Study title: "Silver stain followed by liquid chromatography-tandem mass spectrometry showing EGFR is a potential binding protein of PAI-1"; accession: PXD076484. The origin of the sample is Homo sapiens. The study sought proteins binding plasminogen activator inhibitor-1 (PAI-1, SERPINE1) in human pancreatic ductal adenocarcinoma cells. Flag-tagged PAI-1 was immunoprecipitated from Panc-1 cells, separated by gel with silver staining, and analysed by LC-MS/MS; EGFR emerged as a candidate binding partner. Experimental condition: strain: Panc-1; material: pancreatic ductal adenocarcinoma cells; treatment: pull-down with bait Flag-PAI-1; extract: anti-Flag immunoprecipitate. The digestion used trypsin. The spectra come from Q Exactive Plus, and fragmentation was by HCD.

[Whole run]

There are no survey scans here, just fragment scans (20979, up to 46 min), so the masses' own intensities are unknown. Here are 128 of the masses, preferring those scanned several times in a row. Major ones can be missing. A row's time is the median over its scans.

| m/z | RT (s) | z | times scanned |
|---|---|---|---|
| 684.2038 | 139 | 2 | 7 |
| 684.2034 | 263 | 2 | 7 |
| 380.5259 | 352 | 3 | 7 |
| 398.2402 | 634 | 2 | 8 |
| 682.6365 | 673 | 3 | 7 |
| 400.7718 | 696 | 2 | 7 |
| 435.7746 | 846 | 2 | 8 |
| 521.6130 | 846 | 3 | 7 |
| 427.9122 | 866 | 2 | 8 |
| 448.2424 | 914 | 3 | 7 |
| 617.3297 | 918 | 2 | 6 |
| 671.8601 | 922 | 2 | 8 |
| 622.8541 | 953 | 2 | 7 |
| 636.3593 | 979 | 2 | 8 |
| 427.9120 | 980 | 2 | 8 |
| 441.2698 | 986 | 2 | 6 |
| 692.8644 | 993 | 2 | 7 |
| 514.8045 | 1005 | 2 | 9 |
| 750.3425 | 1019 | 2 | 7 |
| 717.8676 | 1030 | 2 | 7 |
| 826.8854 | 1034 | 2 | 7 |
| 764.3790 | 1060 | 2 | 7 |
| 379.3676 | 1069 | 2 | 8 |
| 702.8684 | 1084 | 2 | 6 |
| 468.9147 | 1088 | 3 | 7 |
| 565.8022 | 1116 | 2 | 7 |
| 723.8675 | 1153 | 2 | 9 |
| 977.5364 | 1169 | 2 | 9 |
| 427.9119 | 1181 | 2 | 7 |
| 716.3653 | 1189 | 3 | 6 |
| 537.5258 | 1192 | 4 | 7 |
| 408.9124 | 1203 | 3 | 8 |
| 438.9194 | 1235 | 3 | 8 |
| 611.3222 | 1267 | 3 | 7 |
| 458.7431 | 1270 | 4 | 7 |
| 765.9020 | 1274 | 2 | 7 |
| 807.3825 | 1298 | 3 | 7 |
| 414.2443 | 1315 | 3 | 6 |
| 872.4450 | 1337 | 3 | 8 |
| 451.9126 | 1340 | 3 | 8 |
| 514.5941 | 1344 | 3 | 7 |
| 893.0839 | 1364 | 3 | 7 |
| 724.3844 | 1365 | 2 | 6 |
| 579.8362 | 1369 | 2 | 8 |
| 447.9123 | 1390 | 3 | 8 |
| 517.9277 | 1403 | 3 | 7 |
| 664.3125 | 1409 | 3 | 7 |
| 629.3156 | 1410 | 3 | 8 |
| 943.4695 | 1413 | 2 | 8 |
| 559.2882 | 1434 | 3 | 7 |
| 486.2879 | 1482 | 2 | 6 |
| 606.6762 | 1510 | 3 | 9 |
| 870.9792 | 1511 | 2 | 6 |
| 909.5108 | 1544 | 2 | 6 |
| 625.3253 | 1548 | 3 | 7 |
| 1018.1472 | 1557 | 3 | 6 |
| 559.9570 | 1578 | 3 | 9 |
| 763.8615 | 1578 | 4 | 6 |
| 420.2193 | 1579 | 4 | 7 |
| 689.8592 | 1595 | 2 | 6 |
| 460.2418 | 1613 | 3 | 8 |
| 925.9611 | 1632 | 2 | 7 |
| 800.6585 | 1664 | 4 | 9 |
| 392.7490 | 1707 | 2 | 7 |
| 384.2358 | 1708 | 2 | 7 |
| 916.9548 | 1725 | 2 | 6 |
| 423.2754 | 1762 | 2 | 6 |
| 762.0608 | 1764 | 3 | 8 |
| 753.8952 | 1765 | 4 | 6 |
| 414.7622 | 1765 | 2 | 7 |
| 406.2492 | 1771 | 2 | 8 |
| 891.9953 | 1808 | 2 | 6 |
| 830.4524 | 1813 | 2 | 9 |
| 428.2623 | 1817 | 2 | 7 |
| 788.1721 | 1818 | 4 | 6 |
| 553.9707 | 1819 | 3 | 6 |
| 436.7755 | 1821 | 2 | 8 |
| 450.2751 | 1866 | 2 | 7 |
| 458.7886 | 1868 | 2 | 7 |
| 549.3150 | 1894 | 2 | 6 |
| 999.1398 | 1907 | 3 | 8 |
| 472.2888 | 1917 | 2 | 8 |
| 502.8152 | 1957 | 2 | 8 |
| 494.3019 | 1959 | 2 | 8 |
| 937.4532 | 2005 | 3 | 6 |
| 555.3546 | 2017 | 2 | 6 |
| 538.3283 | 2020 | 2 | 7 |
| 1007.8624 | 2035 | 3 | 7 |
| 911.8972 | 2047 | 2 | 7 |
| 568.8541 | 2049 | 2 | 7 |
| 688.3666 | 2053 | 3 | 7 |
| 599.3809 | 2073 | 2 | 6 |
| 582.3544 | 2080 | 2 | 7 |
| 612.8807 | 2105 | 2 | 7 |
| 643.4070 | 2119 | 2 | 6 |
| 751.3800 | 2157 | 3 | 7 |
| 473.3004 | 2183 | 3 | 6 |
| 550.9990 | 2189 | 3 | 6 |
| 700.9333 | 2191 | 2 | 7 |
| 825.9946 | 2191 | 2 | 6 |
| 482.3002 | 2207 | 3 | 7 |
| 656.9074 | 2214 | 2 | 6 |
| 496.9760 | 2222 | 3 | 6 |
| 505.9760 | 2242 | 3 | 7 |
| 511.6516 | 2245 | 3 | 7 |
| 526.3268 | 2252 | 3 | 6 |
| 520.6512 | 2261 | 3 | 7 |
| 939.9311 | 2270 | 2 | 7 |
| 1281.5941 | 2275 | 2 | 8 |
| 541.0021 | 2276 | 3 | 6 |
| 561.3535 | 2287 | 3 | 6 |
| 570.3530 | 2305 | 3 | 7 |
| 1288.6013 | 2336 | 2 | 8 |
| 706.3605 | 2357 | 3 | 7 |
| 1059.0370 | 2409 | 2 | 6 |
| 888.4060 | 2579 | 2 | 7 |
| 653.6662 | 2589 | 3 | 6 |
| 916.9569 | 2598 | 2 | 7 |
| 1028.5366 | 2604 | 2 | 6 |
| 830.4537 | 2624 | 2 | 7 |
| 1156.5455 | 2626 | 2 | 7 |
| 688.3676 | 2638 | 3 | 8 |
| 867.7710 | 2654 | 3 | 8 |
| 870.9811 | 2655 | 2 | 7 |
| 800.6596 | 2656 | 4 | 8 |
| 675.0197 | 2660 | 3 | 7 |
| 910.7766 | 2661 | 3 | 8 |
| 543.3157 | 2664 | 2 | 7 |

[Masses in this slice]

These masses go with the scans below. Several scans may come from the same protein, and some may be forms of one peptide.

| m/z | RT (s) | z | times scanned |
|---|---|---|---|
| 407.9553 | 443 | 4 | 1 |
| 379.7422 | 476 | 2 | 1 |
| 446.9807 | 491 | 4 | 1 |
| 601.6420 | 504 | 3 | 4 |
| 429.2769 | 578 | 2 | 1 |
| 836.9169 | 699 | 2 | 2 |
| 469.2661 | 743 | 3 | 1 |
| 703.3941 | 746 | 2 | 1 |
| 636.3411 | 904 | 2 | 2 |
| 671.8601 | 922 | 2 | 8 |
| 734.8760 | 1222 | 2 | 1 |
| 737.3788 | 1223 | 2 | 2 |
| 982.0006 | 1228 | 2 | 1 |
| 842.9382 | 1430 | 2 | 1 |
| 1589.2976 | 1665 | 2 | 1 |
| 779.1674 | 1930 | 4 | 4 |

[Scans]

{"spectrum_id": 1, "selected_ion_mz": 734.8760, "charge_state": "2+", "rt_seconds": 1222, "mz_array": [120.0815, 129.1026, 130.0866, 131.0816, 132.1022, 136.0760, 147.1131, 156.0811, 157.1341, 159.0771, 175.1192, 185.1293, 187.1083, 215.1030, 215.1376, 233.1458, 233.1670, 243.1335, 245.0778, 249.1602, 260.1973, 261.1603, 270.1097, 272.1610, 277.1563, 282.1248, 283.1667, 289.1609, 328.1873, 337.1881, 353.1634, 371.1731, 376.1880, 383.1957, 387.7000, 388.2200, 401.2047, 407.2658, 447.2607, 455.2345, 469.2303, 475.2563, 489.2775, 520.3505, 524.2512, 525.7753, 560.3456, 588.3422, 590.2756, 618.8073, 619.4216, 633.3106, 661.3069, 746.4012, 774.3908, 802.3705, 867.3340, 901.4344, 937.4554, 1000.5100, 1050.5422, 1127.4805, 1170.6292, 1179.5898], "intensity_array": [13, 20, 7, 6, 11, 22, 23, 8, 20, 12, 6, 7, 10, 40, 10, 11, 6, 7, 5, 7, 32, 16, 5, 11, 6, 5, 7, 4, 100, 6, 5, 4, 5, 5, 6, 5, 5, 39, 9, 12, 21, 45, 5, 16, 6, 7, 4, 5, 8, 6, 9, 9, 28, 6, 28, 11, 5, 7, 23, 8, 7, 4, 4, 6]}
Suggested sequence: ALSDHHIYLEGTL, confident, 99%
Protein: Fructose-bisphosphate aldolase A (ALDOA, P04075)
Assignments: b6+ at 661.3069, b7+ at 774.3908, b8+ at 937.4554, immonium Y at 136.0760, b8++ at 469.2303, a2+ at 157.1341, y1+ at 132.1022, b3+ at 272.1610, y2-H2O+ at 215.1376, a6+ at 633.3106, b9++ at 525.7753, b2+ at 185.1293, b9+ at 1050.5422, b5+ at 524.2512, b10+ at 1179.5898, b11++ at 618.8073, b7++ at 387.7000, a7+ at 746.4012, y4-H2O+ at 401.2047

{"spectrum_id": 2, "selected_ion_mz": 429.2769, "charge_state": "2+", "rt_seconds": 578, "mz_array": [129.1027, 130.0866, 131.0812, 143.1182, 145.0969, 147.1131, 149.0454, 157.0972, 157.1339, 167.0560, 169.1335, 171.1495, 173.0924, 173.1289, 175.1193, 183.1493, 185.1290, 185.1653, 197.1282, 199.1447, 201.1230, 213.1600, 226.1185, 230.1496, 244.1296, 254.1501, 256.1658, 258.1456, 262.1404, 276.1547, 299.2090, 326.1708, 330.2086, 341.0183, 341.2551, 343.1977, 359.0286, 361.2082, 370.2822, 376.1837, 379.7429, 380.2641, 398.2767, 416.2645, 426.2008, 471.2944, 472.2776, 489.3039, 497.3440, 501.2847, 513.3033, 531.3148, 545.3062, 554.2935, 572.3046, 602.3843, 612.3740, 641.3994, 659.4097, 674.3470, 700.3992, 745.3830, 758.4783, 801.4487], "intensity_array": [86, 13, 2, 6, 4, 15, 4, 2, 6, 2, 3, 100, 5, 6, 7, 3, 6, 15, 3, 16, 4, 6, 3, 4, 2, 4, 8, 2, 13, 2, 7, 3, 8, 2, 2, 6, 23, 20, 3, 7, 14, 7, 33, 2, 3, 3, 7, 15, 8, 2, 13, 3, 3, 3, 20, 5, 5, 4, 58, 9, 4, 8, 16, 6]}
Suggested sequence: VVGIKVDK, confident, 99%
Protein: Fructose-bisphosphate aldolase A (ALDOA, P04075) (or a close relative)
Assignments: a2+ at 171.1495, y1-H2O+ at 129.1027, y6+ at 659.4097, internal-VGIK at 398.2767, y3+ at 361.2082, y7+ at 758.4783, b2+ at 199.1447, y4+ at 489.3039, y1+ at 147.1131, y7++ at 379.7429, y2+ at 262.1404, y1-NH3+ at 130.0866, y6++ at 330.2086, b3+ at 256.1658, b5+ at 497.3440, internal-GIK at 299.2090, y4-NH3+ at 472.2776, y3-H2O+ at 343.1977, y5+ at 602.3843, y6-H2O+ at 641.3994, y4-H2O+ at 471.2944, internal-IKV at 341.2551, y2-H2O+ at 244.1296, internal-VG at 157.0972

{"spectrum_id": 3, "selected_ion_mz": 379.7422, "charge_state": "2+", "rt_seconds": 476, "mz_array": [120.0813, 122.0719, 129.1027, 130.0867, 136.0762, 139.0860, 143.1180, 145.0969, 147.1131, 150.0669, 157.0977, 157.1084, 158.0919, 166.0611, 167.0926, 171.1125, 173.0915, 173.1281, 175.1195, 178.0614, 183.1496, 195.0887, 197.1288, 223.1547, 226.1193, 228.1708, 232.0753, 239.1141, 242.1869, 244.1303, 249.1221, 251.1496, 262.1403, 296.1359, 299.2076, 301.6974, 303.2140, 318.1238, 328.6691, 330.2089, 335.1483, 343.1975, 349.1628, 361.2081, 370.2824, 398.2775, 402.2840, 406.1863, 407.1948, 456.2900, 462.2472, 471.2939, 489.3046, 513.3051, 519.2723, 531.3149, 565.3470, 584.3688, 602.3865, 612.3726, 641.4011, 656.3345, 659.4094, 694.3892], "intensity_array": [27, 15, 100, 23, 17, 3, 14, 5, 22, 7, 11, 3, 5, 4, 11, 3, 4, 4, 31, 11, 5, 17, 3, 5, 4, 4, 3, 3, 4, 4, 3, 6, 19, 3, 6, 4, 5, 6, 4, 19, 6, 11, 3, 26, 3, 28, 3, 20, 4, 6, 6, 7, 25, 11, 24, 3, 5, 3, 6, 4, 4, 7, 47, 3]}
Relative to scan 2, this peptide measures about 99.07 Da lighter. The peaks in common include that scan's y1+, y2+, y3+, y4+, y5+, y6+ and y6++. Moved by the same mass: scan 2's b3+ to 157.0977 (b2+ here), b5+ to 398.2775 (b4+ here).
Suggested sequence: VGIKVDK, confident, 99%
Protein: Fructose-bisphosphate aldolase A (ALDOA, P04075) (or a close relative)
Assignments: a2+ at 129.1027, y6+ at 659.4094, b4+ at 398.2775, y3+ at 361.2081, y4+ at 489.3046, y1-NH3+ at 130.0867, y1+ at 147.1131, y2+ at 262.1403, y6++ at 330.2089, internal-GI-CO at 143.1180, y3-H2O+ at 343.1975, b2+ at 157.0977, y4-H2O+ at 471.2939, internal-GIK at 299.2076, y5+ at 602.3865, b6+ at 612.3726, a3+ at 242.1869, y5++ at 301.6974, y6-H2O+ at 641.4011, y2-H2O+ at 244.1303, internal-KV at 228.1708, a4+ at 370.2824, b2-H2O+ at 139.0860, internal-GI at 171.1125

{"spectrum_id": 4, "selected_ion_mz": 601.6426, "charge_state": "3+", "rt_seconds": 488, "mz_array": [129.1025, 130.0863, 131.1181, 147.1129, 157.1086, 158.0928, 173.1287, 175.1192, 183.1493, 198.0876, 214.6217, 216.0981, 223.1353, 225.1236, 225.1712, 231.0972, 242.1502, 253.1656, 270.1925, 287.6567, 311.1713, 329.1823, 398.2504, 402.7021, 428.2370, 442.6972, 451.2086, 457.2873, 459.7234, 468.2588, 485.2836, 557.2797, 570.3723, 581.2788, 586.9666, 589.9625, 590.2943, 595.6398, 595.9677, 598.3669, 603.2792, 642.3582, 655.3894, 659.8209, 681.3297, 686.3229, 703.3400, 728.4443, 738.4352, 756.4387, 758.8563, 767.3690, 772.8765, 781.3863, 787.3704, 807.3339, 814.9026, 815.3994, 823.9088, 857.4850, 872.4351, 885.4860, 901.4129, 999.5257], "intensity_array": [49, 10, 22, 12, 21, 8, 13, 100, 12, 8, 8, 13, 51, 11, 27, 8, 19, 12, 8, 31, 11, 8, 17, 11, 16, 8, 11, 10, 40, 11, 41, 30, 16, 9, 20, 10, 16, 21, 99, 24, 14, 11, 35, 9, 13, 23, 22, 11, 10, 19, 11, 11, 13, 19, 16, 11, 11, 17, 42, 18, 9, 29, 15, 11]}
Suggested sequence: RLQSIGTENTEENRR, confident, 99%
Protein: Fructose-bisphosphate aldolase A (ALDOA, P04075)
Assignments: y1+ at 175.1192, p-NH3+++ at 595.9677, y3++ at 223.1353, y14++ at 823.9088, b4+ at 485.2836, y7++ at 459.7234, b6+ at 655.3894, y4++ at 287.6567, y4-NH3+ at 557.2797, b8+ at 885.4860, b5+ at 598.3669, y5-NH3+ at 686.3229, y1-H2O+ at 157.1086, p-H2O+++ at 595.6398, b7+ at 756.4387, internal-LQ at 242.1502, a8+ at 857.4850, b3+ at 398.2504, y14-NH3++ at 815.3994, y6-NH3+ at 787.3704, a5+ at 570.3723, y3-NH3+ at 428.2370, y7-NH3+ at 901.4129, y10++ at 603.2792, internal-QS at 216.0981, b2-NH3+ at 253.1656, y6++ at 402.7021, internal-LQS-H2O at 311.1713, a7+ at 728.4443, b4-NH3+ at 468.2588, y13++ at 767.3690, b9+ at 999.5257, b14++ at 814.9026, y13-NH3++ at 758.8563, y7-NH3++ at 451.2086, a4+ at 457.2873, y11++ at 659.8209, internal-TE at 231.0972, y1-NH3+ at 158.0928, y3-NH3++ at 214.6217, internal-LQS at 329.1823, internal-QS-H2O at 198.0876, b2+ at 270.1925

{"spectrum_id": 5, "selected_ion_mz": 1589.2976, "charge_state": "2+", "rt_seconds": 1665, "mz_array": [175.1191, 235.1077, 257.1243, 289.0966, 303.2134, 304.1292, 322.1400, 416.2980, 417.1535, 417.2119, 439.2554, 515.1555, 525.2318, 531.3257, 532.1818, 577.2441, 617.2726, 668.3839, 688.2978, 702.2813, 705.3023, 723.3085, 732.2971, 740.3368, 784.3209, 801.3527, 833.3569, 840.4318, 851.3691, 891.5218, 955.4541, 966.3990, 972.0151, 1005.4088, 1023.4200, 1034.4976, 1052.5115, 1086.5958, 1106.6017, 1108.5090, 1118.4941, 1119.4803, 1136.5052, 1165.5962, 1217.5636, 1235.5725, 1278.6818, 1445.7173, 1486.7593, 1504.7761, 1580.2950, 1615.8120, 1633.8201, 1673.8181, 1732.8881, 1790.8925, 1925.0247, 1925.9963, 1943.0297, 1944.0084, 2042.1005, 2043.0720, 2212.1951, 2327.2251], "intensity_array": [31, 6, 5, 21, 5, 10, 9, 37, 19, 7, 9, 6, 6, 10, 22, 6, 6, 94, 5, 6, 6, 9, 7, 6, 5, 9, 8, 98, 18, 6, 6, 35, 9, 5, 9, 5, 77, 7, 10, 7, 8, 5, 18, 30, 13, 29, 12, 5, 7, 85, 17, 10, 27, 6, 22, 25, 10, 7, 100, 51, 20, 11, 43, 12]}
Suggested sequence: YASIC[Carbamidomethyl]QQN[Deamidated]GIVPIVEPEILPDGDHDLKR, confident, 99%
Protein: Fructose-bisphosphate aldolase A (ALDOA, P04075) (or a close relative)
Assignments: y17+ at 1943.0297, y7+ at 840.4318, y5+ at 668.3839, y13+ at 1504.7761, y9+ at 1052.5115, y20+ at 2212.1951, y3+ at 416.2980, b8+ at 966.3990, y1+ at 175.1191, y10+ at 1165.5962, b11+ at 1235.5725, y14+ at 1633.8201, y15+ at 1732.8881, internal-C[Carbamidomethyl]QQN[Deamidated] at 532.1818, internal-C[Carbamidomethyl]Q at 289.0966, y18+ at 2042.1005, internal-C[Carbamidomethyl]QQ at 417.1535, b10+ at 1136.5052, b7+ at 851.3691, p-H2O++ at 1580.2950, b11-H2O+ at 1217.5636, y11+ at 1278.6818, y21+ at 2327.2251, y14-H2O+ at 1615.8120, y20++ at 1106.6017, y4+ at 531.3257, b3-H2O+ at 304.1292, y17-H2O+ at 1925.0247, b9+ at 1023.4200, y17++ at 972.0151, internal-PIVE at 439.2554, b6+ at 723.3085, b3+ at 322.1400, b10-H2O+ at 1118.4941, b7-H2O+ at 833.3569, b4-H2O+ at 417.2119, y13-H2O+ at 1486.7593, y17-NH3+ at 1925.9963, a10+ at 1108.5090, b6-H2O+ at 705.3023, y8+ at 955.4541, b15+ at 1673.8181, b5-H2O+ at 577.2441, b2+ at 235.1077, y9-H2O+ at 1034.4976, b10-NH3+ at 1119.4803, b13+ at 1445.7173, y2+ at 303.2134, internal-QQ at 257.1243, b9-H2O+ at 1005.4088

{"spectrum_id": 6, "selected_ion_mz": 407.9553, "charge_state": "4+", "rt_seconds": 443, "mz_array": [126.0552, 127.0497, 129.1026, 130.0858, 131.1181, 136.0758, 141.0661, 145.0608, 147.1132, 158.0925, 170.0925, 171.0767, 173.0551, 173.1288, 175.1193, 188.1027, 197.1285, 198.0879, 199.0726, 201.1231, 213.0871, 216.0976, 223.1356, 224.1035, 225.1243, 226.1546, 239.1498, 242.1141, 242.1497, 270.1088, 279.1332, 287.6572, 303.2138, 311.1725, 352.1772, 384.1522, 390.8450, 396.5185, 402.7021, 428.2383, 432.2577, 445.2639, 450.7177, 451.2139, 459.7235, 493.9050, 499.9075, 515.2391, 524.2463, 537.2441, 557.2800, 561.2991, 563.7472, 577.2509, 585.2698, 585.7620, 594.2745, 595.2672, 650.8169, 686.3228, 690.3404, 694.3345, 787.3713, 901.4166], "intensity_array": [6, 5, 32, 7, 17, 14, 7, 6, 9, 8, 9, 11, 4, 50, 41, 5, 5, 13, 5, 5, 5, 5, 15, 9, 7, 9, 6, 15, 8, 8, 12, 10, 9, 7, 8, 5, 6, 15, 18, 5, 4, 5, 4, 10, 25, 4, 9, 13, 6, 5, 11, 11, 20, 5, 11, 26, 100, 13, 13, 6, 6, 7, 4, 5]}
Suggested sequence: no peptide assigned

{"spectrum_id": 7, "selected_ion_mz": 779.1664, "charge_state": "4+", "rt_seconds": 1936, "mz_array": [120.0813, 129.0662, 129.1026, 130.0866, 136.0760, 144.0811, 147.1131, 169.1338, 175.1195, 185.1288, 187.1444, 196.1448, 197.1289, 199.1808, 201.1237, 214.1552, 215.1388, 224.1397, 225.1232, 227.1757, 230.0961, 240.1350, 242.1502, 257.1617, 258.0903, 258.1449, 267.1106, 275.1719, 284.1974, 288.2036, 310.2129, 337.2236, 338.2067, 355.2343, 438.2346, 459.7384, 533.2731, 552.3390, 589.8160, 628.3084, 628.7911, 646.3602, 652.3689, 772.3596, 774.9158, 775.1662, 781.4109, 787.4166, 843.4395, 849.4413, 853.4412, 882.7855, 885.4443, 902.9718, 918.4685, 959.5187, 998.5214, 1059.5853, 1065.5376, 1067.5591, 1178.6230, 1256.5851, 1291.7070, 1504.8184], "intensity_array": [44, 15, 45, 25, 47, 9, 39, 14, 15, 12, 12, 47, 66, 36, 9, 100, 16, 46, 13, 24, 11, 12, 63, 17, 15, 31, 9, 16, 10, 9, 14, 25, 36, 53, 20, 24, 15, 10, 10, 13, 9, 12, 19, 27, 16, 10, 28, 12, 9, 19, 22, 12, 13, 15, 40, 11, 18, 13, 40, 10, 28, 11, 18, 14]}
Suggested sequence: QLLLTADDRVNPC[Carbamidomethyl]IGGVILFHETLYQK, confident, 99%
Protein: Fructose-bisphosphate aldolase A (ALDOA, P04075)
Assignments: a2+ at 214.1552, internal-LT-H2O at 197.1289, b2+ at 242.1502, b3+ at 355.2343, immonium Y at 136.0760, b2-H2O+ at 224.1397, y1-H2O+ at 129.1026, immonium F at 120.0813, y7+ at 918.4685, y8+ at 1065.5376, y1+ at 147.1131, internal-LL-CO at 199.1808, b3-NH3+ at 338.2067, y2-NH3+ at 258.1449, y6+ at 781.4109, y9+ at 1178.6230, y1-NH3+ at 130.0866, b3-H2O+ at 337.2236, internal-LL at 227.1757, y7++ at 459.7384, y3+ at 438.2346, y5+ at 652.3689, y10+ at 1291.7070, y2-H2O+ at 257.1617, internal-LT at 215.1388, y2+ at 275.1719, p-NH3++++ at 774.9158, b17-H2O++ at 902.9718, internal-PC[Carbamidomethyl] at 258.0903, y8++ at 533.2731, y13+ at 1504.8184, b2-NH3+ at 225.1232, y10++ at 646.3602, internal-LT-CO at 187.1444, y23+++ at 882.7855, b18-H2O++ at 959.5187, internal-PC[Carbamidomethyl]-CO at 230.0961, p-NH3++++ iso1 at 775.1662, y9++ at 589.8160, b5-NH3+ at 552.3390, internal-HE at 267.1106

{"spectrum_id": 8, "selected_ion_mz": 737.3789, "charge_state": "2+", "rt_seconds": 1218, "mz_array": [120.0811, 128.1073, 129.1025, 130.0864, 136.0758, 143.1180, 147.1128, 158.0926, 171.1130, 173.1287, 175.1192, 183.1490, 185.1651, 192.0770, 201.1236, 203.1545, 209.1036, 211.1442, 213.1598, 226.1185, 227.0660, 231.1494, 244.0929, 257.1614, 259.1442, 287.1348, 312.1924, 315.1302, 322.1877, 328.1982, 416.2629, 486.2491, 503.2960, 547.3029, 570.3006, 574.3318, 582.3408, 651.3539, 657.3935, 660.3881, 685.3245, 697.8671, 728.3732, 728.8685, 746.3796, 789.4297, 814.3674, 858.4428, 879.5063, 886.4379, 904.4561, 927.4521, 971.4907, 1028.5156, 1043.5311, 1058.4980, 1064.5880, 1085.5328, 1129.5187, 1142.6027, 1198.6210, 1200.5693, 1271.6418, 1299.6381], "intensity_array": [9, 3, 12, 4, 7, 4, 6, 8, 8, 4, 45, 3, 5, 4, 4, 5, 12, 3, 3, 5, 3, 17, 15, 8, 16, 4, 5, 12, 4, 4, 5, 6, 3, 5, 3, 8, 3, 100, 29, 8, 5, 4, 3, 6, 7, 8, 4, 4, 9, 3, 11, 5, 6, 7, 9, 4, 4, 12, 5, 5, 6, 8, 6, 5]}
Suggested sequence: GDAAVRDELMAAVR, confident, 99%
Protein: 26S proteasome non-ATPase regulatory subunit 6 (PSMD6, Q15008)
Assignments: y12++ at 651.3539, y1+ at 175.1192, b3+ at 244.0929, b4+ at 315.1302, y8+ at 904.4561, y9-NH3+ at 1043.5311, y1-NH3+ at 158.0926, y7+ at 789.4297, internal-AV at 171.1130, b12+ at 1200.5693, y6+ at 660.3881, y2-NH3+ at 257.1614, p-NH3++ at 728.8685, a13+ at 1271.6418, b9+ at 927.4521, y10-NH3+ at 1142.6027, b13+ at 1299.6381, b7+ at 685.3245, y4+ at 416.2629, y5+ at 547.3029, internal-AV-CO at 143.1180, b10+ at 1058.4980, b8+ at 814.3674, a4+ at 287.1348, y3-NH3+ at 328.1982, p-H2O++ at 728.3732, b6+ at 570.3006, y8-H2O+ at 886.4379

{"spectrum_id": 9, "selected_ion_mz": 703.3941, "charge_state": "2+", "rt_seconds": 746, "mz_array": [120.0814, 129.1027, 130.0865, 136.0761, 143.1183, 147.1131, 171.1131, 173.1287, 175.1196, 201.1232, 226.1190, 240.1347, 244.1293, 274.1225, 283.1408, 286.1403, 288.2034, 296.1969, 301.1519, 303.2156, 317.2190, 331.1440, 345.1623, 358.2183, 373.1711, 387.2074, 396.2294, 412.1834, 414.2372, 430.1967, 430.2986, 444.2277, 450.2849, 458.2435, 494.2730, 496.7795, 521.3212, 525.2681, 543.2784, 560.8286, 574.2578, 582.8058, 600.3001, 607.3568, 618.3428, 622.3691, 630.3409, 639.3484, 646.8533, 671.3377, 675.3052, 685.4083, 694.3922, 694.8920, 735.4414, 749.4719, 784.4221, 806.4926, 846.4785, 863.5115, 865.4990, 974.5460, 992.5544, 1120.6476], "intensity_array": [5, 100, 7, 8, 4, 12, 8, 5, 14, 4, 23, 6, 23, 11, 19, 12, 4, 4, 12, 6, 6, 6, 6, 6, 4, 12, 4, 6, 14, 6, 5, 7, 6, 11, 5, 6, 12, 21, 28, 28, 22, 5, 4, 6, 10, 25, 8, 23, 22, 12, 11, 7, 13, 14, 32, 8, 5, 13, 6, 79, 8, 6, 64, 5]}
Suggested sequence: IGDKEGALTAFRK, confident, 99%
Protein: 26S proteasome non-ATPase regulatory subunit 6 (PSMD6, Q15008)
Assignments: y1-H2O+ at 129.1027, y8+ at 863.5115, y9+ at 992.5544, b5+ at 543.2784, y10++ at 560.8286, y5+ at 622.3691, internal-DK at 244.1293, y12++ at 646.8533, b5-H2O+ at 525.2681, b4+ at 414.2372, p-H2O++ iso1 at 694.8920, y7+ at 806.4926, p-H2O++ at 694.3922, internal-GDK at 301.1519, y1+ at 147.1131, y4+ at 521.3212, b7+ at 671.3377, b3+ at 286.1403, y11++ at 618.3428, b12++ at 630.3409, b2+ at 171.1131, y1-NH3+ at 130.0865, internal-GDKE at 430.1967, y9-H2O+ at 974.5460, y2+ at 303.2156, y9++ at 496.7795, y3+ at 450.2849, y8-NH3+ at 846.4785, immonium F at 120.0814, b8+ at 784.4221, y10+ at 1120.6476, internal-DKE at 373.1711, b6+ at 600.3001, a2+ at 143.1183, b4-H2O+ at 396.2294

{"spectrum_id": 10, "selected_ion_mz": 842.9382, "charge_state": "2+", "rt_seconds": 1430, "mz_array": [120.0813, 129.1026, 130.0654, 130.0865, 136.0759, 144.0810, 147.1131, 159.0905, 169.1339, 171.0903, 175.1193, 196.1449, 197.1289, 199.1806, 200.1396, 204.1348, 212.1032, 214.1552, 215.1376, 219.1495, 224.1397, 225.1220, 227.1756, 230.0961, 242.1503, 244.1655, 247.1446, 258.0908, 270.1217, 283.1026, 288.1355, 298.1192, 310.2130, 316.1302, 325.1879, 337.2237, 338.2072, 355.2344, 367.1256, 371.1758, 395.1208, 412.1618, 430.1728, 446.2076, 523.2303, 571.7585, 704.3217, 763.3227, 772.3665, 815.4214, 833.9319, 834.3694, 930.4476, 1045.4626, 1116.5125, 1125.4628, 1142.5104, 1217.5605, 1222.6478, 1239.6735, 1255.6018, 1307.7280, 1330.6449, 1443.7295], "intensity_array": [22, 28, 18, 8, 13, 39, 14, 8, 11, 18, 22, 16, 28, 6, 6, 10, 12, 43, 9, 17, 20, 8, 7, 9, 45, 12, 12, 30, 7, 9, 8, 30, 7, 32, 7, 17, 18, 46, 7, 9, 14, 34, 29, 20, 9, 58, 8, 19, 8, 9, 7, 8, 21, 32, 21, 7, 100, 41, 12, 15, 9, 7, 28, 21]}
Suggested sequence: QLLLTADDRVNPC[Carbamidomethyl]IG, confident, 99%
Protein: Fructose-bisphosphate aldolase A (ALDOA, P04075)
Assignments: b3+ at 355.2344, b2+ at 242.1503, a2+ at 214.1552, y11+ at 1217.5605, y12+ at 1330.6449, y13+ at 1443.7295, y8+ at 930.4476, y10+ at 1116.5125, b2-H2O+ at 224.1397, y4+ at 446.2076, b3-NH3+ at 338.2072, b3-H2O+ at 337.2237, b11+ at 1239.6735, b11-NH3+ at 1222.6478, y7+ at 815.4214, internal-PC[Carbamidomethyl]I at 371.1758, b2-NH3+ at 225.1220, p-H2O++ at 833.9319

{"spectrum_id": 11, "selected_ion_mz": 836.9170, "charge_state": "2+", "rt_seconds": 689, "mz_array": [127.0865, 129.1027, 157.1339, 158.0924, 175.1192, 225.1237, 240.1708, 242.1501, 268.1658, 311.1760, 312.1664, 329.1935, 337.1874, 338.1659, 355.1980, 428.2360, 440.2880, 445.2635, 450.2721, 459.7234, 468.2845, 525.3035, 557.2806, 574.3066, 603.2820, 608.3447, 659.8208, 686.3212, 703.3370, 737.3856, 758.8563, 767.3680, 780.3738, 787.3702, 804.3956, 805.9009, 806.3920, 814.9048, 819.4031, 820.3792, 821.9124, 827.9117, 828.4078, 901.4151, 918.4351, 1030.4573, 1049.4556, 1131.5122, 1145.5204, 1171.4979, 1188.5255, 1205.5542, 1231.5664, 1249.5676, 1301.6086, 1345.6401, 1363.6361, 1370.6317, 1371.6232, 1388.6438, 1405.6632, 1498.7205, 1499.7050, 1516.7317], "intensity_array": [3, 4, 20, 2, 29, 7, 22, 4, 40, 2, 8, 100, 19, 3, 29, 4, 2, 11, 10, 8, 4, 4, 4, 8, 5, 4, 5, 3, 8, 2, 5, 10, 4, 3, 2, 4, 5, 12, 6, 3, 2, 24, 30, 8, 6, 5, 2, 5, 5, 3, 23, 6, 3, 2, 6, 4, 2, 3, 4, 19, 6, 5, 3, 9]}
Compared with scan 4, this peptide measures about 130.09 Da lighter. The peaks in common include that scan's y1+, y7++, y10++, y11++ and y13++. Shifted by that mass: that scan's b3+ to 268.1658 (b2+ here), b4+ to 355.1980 (b3+ here), b5+ to 468.2845 (b4+ here), b6+ to 525.3035 (b5+ here).
Suggested sequence: [Delta:H(2)C(2)]-LQSIGTENTEENRR, fairly confident, 85% or something unlisted, doubtful, 15%
Protein: Fructose-bisphosphate aldolase A (ALDOA, P04075)
Assignments: b2+ at 268.1658, p-NH3++ at 828.4078, b3+ at 355.1980, y1+ at 175.1192, p-H2O++ at 827.9117, y10-NH3+ at 1188.5255, a2+ at 240.1708, b3-H2O+ at 337.1874, y12-NH3+ at 1388.6438, y3+ at 445.2635, b4-H2O+ at 450.2721, y13++ at 767.3680, y7++ at 459.7234, y7-NH3+ at 901.4151, y4+ at 574.3066, y10+ at 1205.5542, y12+ at 1405.6632, y7+ at 918.4351, y11-NH3+ at 1301.6086, y11++ at 659.8208, y13-NH3++ at 758.8563, b13+ at 1498.7205, y10++ at 603.2820, y9-NH3+ at 1131.5122, y8-NH3+ at 1030.4573, b5+ at 525.3035, b6-H2O+ at 608.3447, y3-NH3+ at 428.2360, b4+ at 468.2845, y4-NH3+ at 557.2806, y5-NH3+ at 686.3212, y6-NH3+ at 787.3702, a4+ at 440.2880, y6+ at 804.3956, b7-H2O+ at 737.3856, y1-NH3+ at 158.0924

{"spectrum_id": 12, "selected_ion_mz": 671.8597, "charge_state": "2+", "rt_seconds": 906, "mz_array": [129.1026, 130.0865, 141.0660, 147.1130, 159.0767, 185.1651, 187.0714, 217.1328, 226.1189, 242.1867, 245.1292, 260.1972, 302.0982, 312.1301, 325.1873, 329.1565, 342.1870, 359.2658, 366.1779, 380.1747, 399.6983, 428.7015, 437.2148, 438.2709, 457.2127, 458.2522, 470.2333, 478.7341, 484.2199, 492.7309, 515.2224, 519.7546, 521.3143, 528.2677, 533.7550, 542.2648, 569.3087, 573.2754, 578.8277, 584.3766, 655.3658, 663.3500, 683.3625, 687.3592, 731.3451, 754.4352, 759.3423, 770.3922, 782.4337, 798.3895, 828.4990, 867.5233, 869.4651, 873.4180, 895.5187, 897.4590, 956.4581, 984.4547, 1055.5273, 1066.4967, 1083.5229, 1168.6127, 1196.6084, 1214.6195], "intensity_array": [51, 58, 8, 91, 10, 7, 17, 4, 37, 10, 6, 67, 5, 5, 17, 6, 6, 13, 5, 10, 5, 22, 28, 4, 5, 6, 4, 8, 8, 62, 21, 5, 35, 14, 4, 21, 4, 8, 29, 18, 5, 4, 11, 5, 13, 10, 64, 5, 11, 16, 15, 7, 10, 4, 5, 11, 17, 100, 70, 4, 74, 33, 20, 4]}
Suggested sequence: ADDGRPFPQVIK, confident, 99%
Protein: Fructose-bisphosphate aldolase A (ALDOA, P04075)
Assignments: b9+ at 984.4547, y1+ at 147.1130, b10+ at 1083.5229, a10+ at 1055.5273, y2+ at 260.1972, b7+ at 759.3423, b9++ at 492.7309, y1-NH3+ at 130.0865, y1-H2O+ at 129.1026, internal-PQ at 226.1189, y9++ at 521.3143, a11+ at 1168.6127, y10++ at 578.8277, b8++ at 428.7015, b5+ at 515.2224, b10++ at 542.2648, b11+ at 1196.6084, y5+ at 584.3766, a9+ at 956.4581, b2+ at 187.0714, internal-PQV at 325.1873, y7+ at 828.4990, y3+ at 359.2658, a7+ at 731.3451, y2-H2O+ at 242.1867, b7++ at 380.1747, a2+ at 159.0767, b9-NH3++ at 484.2199, internal-GRPF at 458.2522, internal-DGR at 329.1565, internal-PF at 245.1292, b3+ at 302.0982, internal-PQVI at 438.2709, internal-PF-CO at 217.1328, b10-NH3+ at 1066.4967, p-NH3++ at 663.3500, b10-NH3++ at 533.7550, internal-PFPQV at 569.3087

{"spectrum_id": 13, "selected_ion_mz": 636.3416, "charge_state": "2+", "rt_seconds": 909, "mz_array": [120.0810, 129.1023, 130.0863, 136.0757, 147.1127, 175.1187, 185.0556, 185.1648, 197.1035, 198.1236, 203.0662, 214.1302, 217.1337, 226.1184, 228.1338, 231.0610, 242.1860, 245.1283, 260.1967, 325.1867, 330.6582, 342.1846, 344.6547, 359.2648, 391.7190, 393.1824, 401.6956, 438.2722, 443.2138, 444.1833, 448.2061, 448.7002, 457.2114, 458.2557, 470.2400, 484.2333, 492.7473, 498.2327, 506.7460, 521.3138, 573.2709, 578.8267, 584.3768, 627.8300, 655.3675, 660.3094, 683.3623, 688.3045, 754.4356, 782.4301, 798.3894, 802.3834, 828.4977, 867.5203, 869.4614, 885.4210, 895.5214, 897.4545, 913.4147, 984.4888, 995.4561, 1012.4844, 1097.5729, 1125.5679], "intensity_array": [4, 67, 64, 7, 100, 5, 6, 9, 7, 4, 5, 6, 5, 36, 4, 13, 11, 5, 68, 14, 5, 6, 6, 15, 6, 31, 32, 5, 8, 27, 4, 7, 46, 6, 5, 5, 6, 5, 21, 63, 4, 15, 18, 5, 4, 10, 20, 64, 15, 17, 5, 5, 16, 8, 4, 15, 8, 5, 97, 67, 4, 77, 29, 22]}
Against scan 12, this peptide measures about 71.04 Da lighter. Recurring here: that scan's y1+, y2+, y3+, y5+, y7+, y9++ and y10++. Moved by the same mass, divided by the ion's charge: that scan's b3+ to 231.0610 (b2+ here), b5+ to 444.1833 (b4+ here), b7+ to 688.3045 (b6+ here), b7++ to 344.6547 (b6++ here), b8++ to 393.1824 (b7++ here).
Suggested sequence: DDGRPFPQVIK, confident, 99%
Protein: Fructose-bisphosphate aldolase A (ALDOA, P04075)
Assignments: y1+ at 147.1127, b8+ at 913.4147, b9+ at 1012.4844, y2+ at 260.1967, y1-H2O+ at 129.1023, a9+ at 984.4888, y1-NH3+ at 130.0863, b6+ at 688.3045, y9++ at 521.3138, b8++ at 457.2114, internal-PQ at 226.1184, b7++ at 393.1824, a10+ at 1097.5729, b4+ at 444.1833, b10+ at 1125.5679, b9++ at 506.7460, y5+ at 584.3768, y7+ at 828.4977, y3+ at 359.2648, a8+ at 885.4210, y10++ at 578.8267, internal-PQV at 325.1867, b2+ at 231.0610, y2-H2O+ at 242.1860, a6+ at 660.3094, b8-NH3++ at 448.7002, internal-GR at 214.1302, b6++ at 344.6547, a2+ at 203.0662, internal-PF at 245.1283, internal-PF-CO at 217.1337, p-NH3++ at 627.8300, b9-NH3++ at 498.2327, internal-PFPQ at 470.2400, internal-PQVI at 438.2722, b8-H2O++ at 448.2061, internal-PQ-CO at 198.1236, internal-QV at 228.1338, immonium F at 120.0810, b9-NH3+ at 995.4561

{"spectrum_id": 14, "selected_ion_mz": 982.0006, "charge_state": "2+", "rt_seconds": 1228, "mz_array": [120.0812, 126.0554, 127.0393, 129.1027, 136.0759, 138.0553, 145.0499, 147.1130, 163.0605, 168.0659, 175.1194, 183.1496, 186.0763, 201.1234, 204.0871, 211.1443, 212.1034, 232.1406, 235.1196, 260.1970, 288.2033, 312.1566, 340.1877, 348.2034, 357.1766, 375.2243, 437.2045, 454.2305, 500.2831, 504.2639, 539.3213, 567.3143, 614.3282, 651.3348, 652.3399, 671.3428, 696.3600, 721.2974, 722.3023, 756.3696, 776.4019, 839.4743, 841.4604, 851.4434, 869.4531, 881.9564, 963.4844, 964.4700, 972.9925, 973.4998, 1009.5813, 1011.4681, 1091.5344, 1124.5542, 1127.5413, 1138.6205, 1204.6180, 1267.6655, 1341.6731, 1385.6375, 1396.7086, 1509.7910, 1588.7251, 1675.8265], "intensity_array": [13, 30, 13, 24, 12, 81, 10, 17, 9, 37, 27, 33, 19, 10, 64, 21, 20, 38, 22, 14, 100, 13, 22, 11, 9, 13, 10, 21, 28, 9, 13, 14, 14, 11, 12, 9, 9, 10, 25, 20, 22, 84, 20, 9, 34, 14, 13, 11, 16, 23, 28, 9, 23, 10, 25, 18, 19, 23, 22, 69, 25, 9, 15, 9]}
Suggested sequence: PLENLEEEGLPKNPDLR, fairly confident, 90%
Protein: 26S proteasome non-ATPase regulatory subunit 6 (PSMD6, Q15008)
Assignments: y2+ at 288.2033, y7+ at 839.4743, a2+ at 183.1496, y4+ at 500.2831, y9+ at 1009.5813, y1+ at 175.1194, y12+ at 1396.7086, y11+ at 1267.6655, p-NH3++ at 973.4998, b3+ at 340.1877, b4+ at 454.2305, b2+ at 211.1443, y10+ at 1138.6205, y5+ at 614.3282, b5+ at 567.3143, a5+ at 539.3213, b10+ at 1124.5542, b4-NH3+ at 437.2045, internal-LEN at 357.1766, b6+ at 696.3600, b15+ at 1675.8265, y13+ at 1509.7910, b9+ at 1011.4681

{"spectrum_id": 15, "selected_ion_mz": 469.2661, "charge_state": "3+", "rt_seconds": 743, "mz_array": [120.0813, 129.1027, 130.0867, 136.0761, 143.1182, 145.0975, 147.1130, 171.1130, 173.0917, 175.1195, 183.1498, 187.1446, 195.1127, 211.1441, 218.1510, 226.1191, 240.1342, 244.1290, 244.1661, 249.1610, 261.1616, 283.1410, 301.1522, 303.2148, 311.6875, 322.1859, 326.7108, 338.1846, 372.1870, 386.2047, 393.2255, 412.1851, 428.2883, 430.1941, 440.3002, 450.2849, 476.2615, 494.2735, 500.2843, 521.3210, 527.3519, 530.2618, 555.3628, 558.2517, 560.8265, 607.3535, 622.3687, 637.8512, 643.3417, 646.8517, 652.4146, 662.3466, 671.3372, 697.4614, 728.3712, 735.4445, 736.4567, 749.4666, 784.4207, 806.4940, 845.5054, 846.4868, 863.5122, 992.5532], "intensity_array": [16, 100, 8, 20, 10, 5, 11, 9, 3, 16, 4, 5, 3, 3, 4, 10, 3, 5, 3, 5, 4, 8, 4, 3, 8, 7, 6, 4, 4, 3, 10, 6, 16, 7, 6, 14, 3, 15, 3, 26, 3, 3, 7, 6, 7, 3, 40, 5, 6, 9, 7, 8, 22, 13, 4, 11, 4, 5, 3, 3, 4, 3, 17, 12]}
Same neutral mass as scan 9, in a different charge state and at about the same time. The peaks in common include that scan's y3+, y4+, y5+, y7+, y8+, y9+, y10++ and y12++.
Suggested sequence: IGDKEGALTAFRK, confident, 99%
Protein: 26S proteasome non-ATPase regulatory subunit 6 (PSMD6, Q15008)
Assignments: y1-H2O+ at 129.1027, y5+ at 622.3687, y4+ at 521.3210, b7+ at 671.3372, y8+ at 863.5122, immonium F at 120.0813, y3+ at 450.2849, y9+ at 992.5532, y1+ at 147.1130, a2+ at 143.1182, y12++ at 646.8517, b2+ at 171.1130, y1-NH3+ at 130.0867, y5++ at 311.6875, internal-GDKE at 430.1941, y10++ at 560.8265, a7+ at 643.3417, y12-H2O++ at 637.8512, internal-TA-CO at 145.0975, internal-DK at 244.1290, y4++ at 261.1616, internal-GDK at 301.1522, y8-H2O+ at 845.5054, y8-NH3+ at 846.4868, y7+ at 806.4940, internal-KEGA at 386.2047, b8+ at 784.4207, internal-TAFR at 476.2615, y2+ at 303.2148, internal-TA at 173.0917

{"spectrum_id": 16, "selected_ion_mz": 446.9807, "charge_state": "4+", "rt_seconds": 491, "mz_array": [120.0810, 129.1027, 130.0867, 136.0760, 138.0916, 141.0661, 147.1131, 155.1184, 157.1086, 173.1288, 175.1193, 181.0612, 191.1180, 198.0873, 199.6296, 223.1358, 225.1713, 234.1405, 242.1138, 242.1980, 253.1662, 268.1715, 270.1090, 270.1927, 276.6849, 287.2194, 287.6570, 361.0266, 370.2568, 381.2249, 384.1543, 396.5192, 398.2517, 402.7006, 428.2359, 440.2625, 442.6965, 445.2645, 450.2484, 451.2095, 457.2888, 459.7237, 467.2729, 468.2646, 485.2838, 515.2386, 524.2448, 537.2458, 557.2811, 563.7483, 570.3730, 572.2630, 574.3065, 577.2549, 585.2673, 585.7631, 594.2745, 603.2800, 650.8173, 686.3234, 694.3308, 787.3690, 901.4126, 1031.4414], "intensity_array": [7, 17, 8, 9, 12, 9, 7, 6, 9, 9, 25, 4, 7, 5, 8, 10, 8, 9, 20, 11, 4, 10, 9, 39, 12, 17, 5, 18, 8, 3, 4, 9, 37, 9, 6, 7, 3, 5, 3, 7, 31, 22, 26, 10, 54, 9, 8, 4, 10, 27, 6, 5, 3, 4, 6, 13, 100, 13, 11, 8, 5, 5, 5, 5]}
Against scan 4, the neutral mass is about 18.01 Da lighter. Recurring here: that scan's b2+, b3+, b4+, y1+, y3++, y4++, y6++ and y7++. Moved by the same mass, divided by the ion's charge: scan 4's y10++ to 594.2745, y11++ to 650.8173.
Suggested sequence: RLQSIGT[Dehydrated]ENTEENRR, tentative, 50% or RLQSIGTE[Dehydrated]NTEENRR, doubtful, 30% or something unlisted, doubtful, 20%
Protein: Fructose-bisphosphate aldolase A (ALDOA, P04075)
Assignments (top candidate): y10++ at 594.2745, b4+ at 485.2838, b2+ at 270.1927, b3+ at 398.2517, a4+ at 457.2888, b4-H2O+ at 467.2729, y1+ at 175.1193, y7++ at 459.7237, y10-NH3++ at 585.7631, a2+ at 242.1980, y11++ at 650.8173, y4-NH3+ at 557.2811, y3++ at 223.1358, internal-GT[Dehydrated]E at 270.1090, y8-H2O++ at 515.2386, y1-H2O+ at 157.1086, internal-GT[Dehydrated] at 141.0661, b4-H2O++ at 234.1405, y10+++ at 396.5192, y6++ at 402.7006, a3+ at 370.2568, y5-NH3+ at 686.3234, y8++ at 524.2448, b3++ at 199.6296, b3-NH3++ at 191.1180, y7-NH3++ at 451.2095, y3-NH3+ at 428.2359, y10-H2O++ at 585.2673, y12++ at 694.3308, y7-NH3+ at 901.4126, y3+ at 445.2645, y6-NH3+ at 787.3690, y4++ at 287.6570, internal-GT[Dehydrated]EN at 384.1543, b2-NH3+ at 253.1662, b3-NH3+ at 381.2249, y4+ at 574.3065

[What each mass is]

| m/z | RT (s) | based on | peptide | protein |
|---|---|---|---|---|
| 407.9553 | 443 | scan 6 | no label | - |
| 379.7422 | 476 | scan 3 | VGIKVDK | ALDOA (or a close relative) |
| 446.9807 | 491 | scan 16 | RLQSIGT[Dehydrated]ENTEENRR (site uncertain) | ALDOA |
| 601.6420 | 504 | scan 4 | RLQSIGTENTEENRR | ALDOA |
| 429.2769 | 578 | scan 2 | VVGIKVDK | ALDOA (or a close relative) |
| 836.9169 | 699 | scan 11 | [Delta:H(2)C(2)]-LQSIGTENTEENRR | ALDOA |
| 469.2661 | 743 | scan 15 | IGDKEGALTAFRK | PSMD6 |
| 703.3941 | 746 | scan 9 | IGDKEGALTAFRK | PSMD6 |
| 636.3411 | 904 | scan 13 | DDGRPFPQVIK | ALDOA |
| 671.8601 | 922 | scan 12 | ADDGRPFPQVIK | ALDOA |
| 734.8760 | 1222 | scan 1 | ALSDHHIYLEGTL | ALDOA |
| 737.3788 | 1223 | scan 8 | GDAAVRDELMAAVR | PSMD6 |
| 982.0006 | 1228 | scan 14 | PLENLEEEGLPKNPDLR | PSMD6 |
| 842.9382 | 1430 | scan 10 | QLLLTADDRVNPC[Carbamidomethyl]IG | ALDOA |
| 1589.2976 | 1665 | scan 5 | YASIC[Carbamidomethyl]QQN[Deamidated]GIVPIVEPEILPDGDHDLKR | ALDOA (or a close relative) |
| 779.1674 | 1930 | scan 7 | QLLLTADDRVNPC[Carbamidomethyl]IGGVILFHETLYQK | ALDOA |

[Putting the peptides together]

- Scans 1, 2, 3, 4, 5, 7, 10, 11, 12, 13 and 16: 10 peptides of Fructose-bisphosphate aldolase A (ALDOA, P04075). These scans cover residues 43-57, 61-99, 104-111, 174-201 and 216-228 of its 364 residues. 3 of the peptides could also come from a close relative.
- Scans 8, 9, 14 and 15: 3 peptides of 26S proteasome non-ATPase regulatory subunit 6 (PSMD6, Q15008). These scans cover residues 2-18, 33-46 and 114-126 of its 389 residues.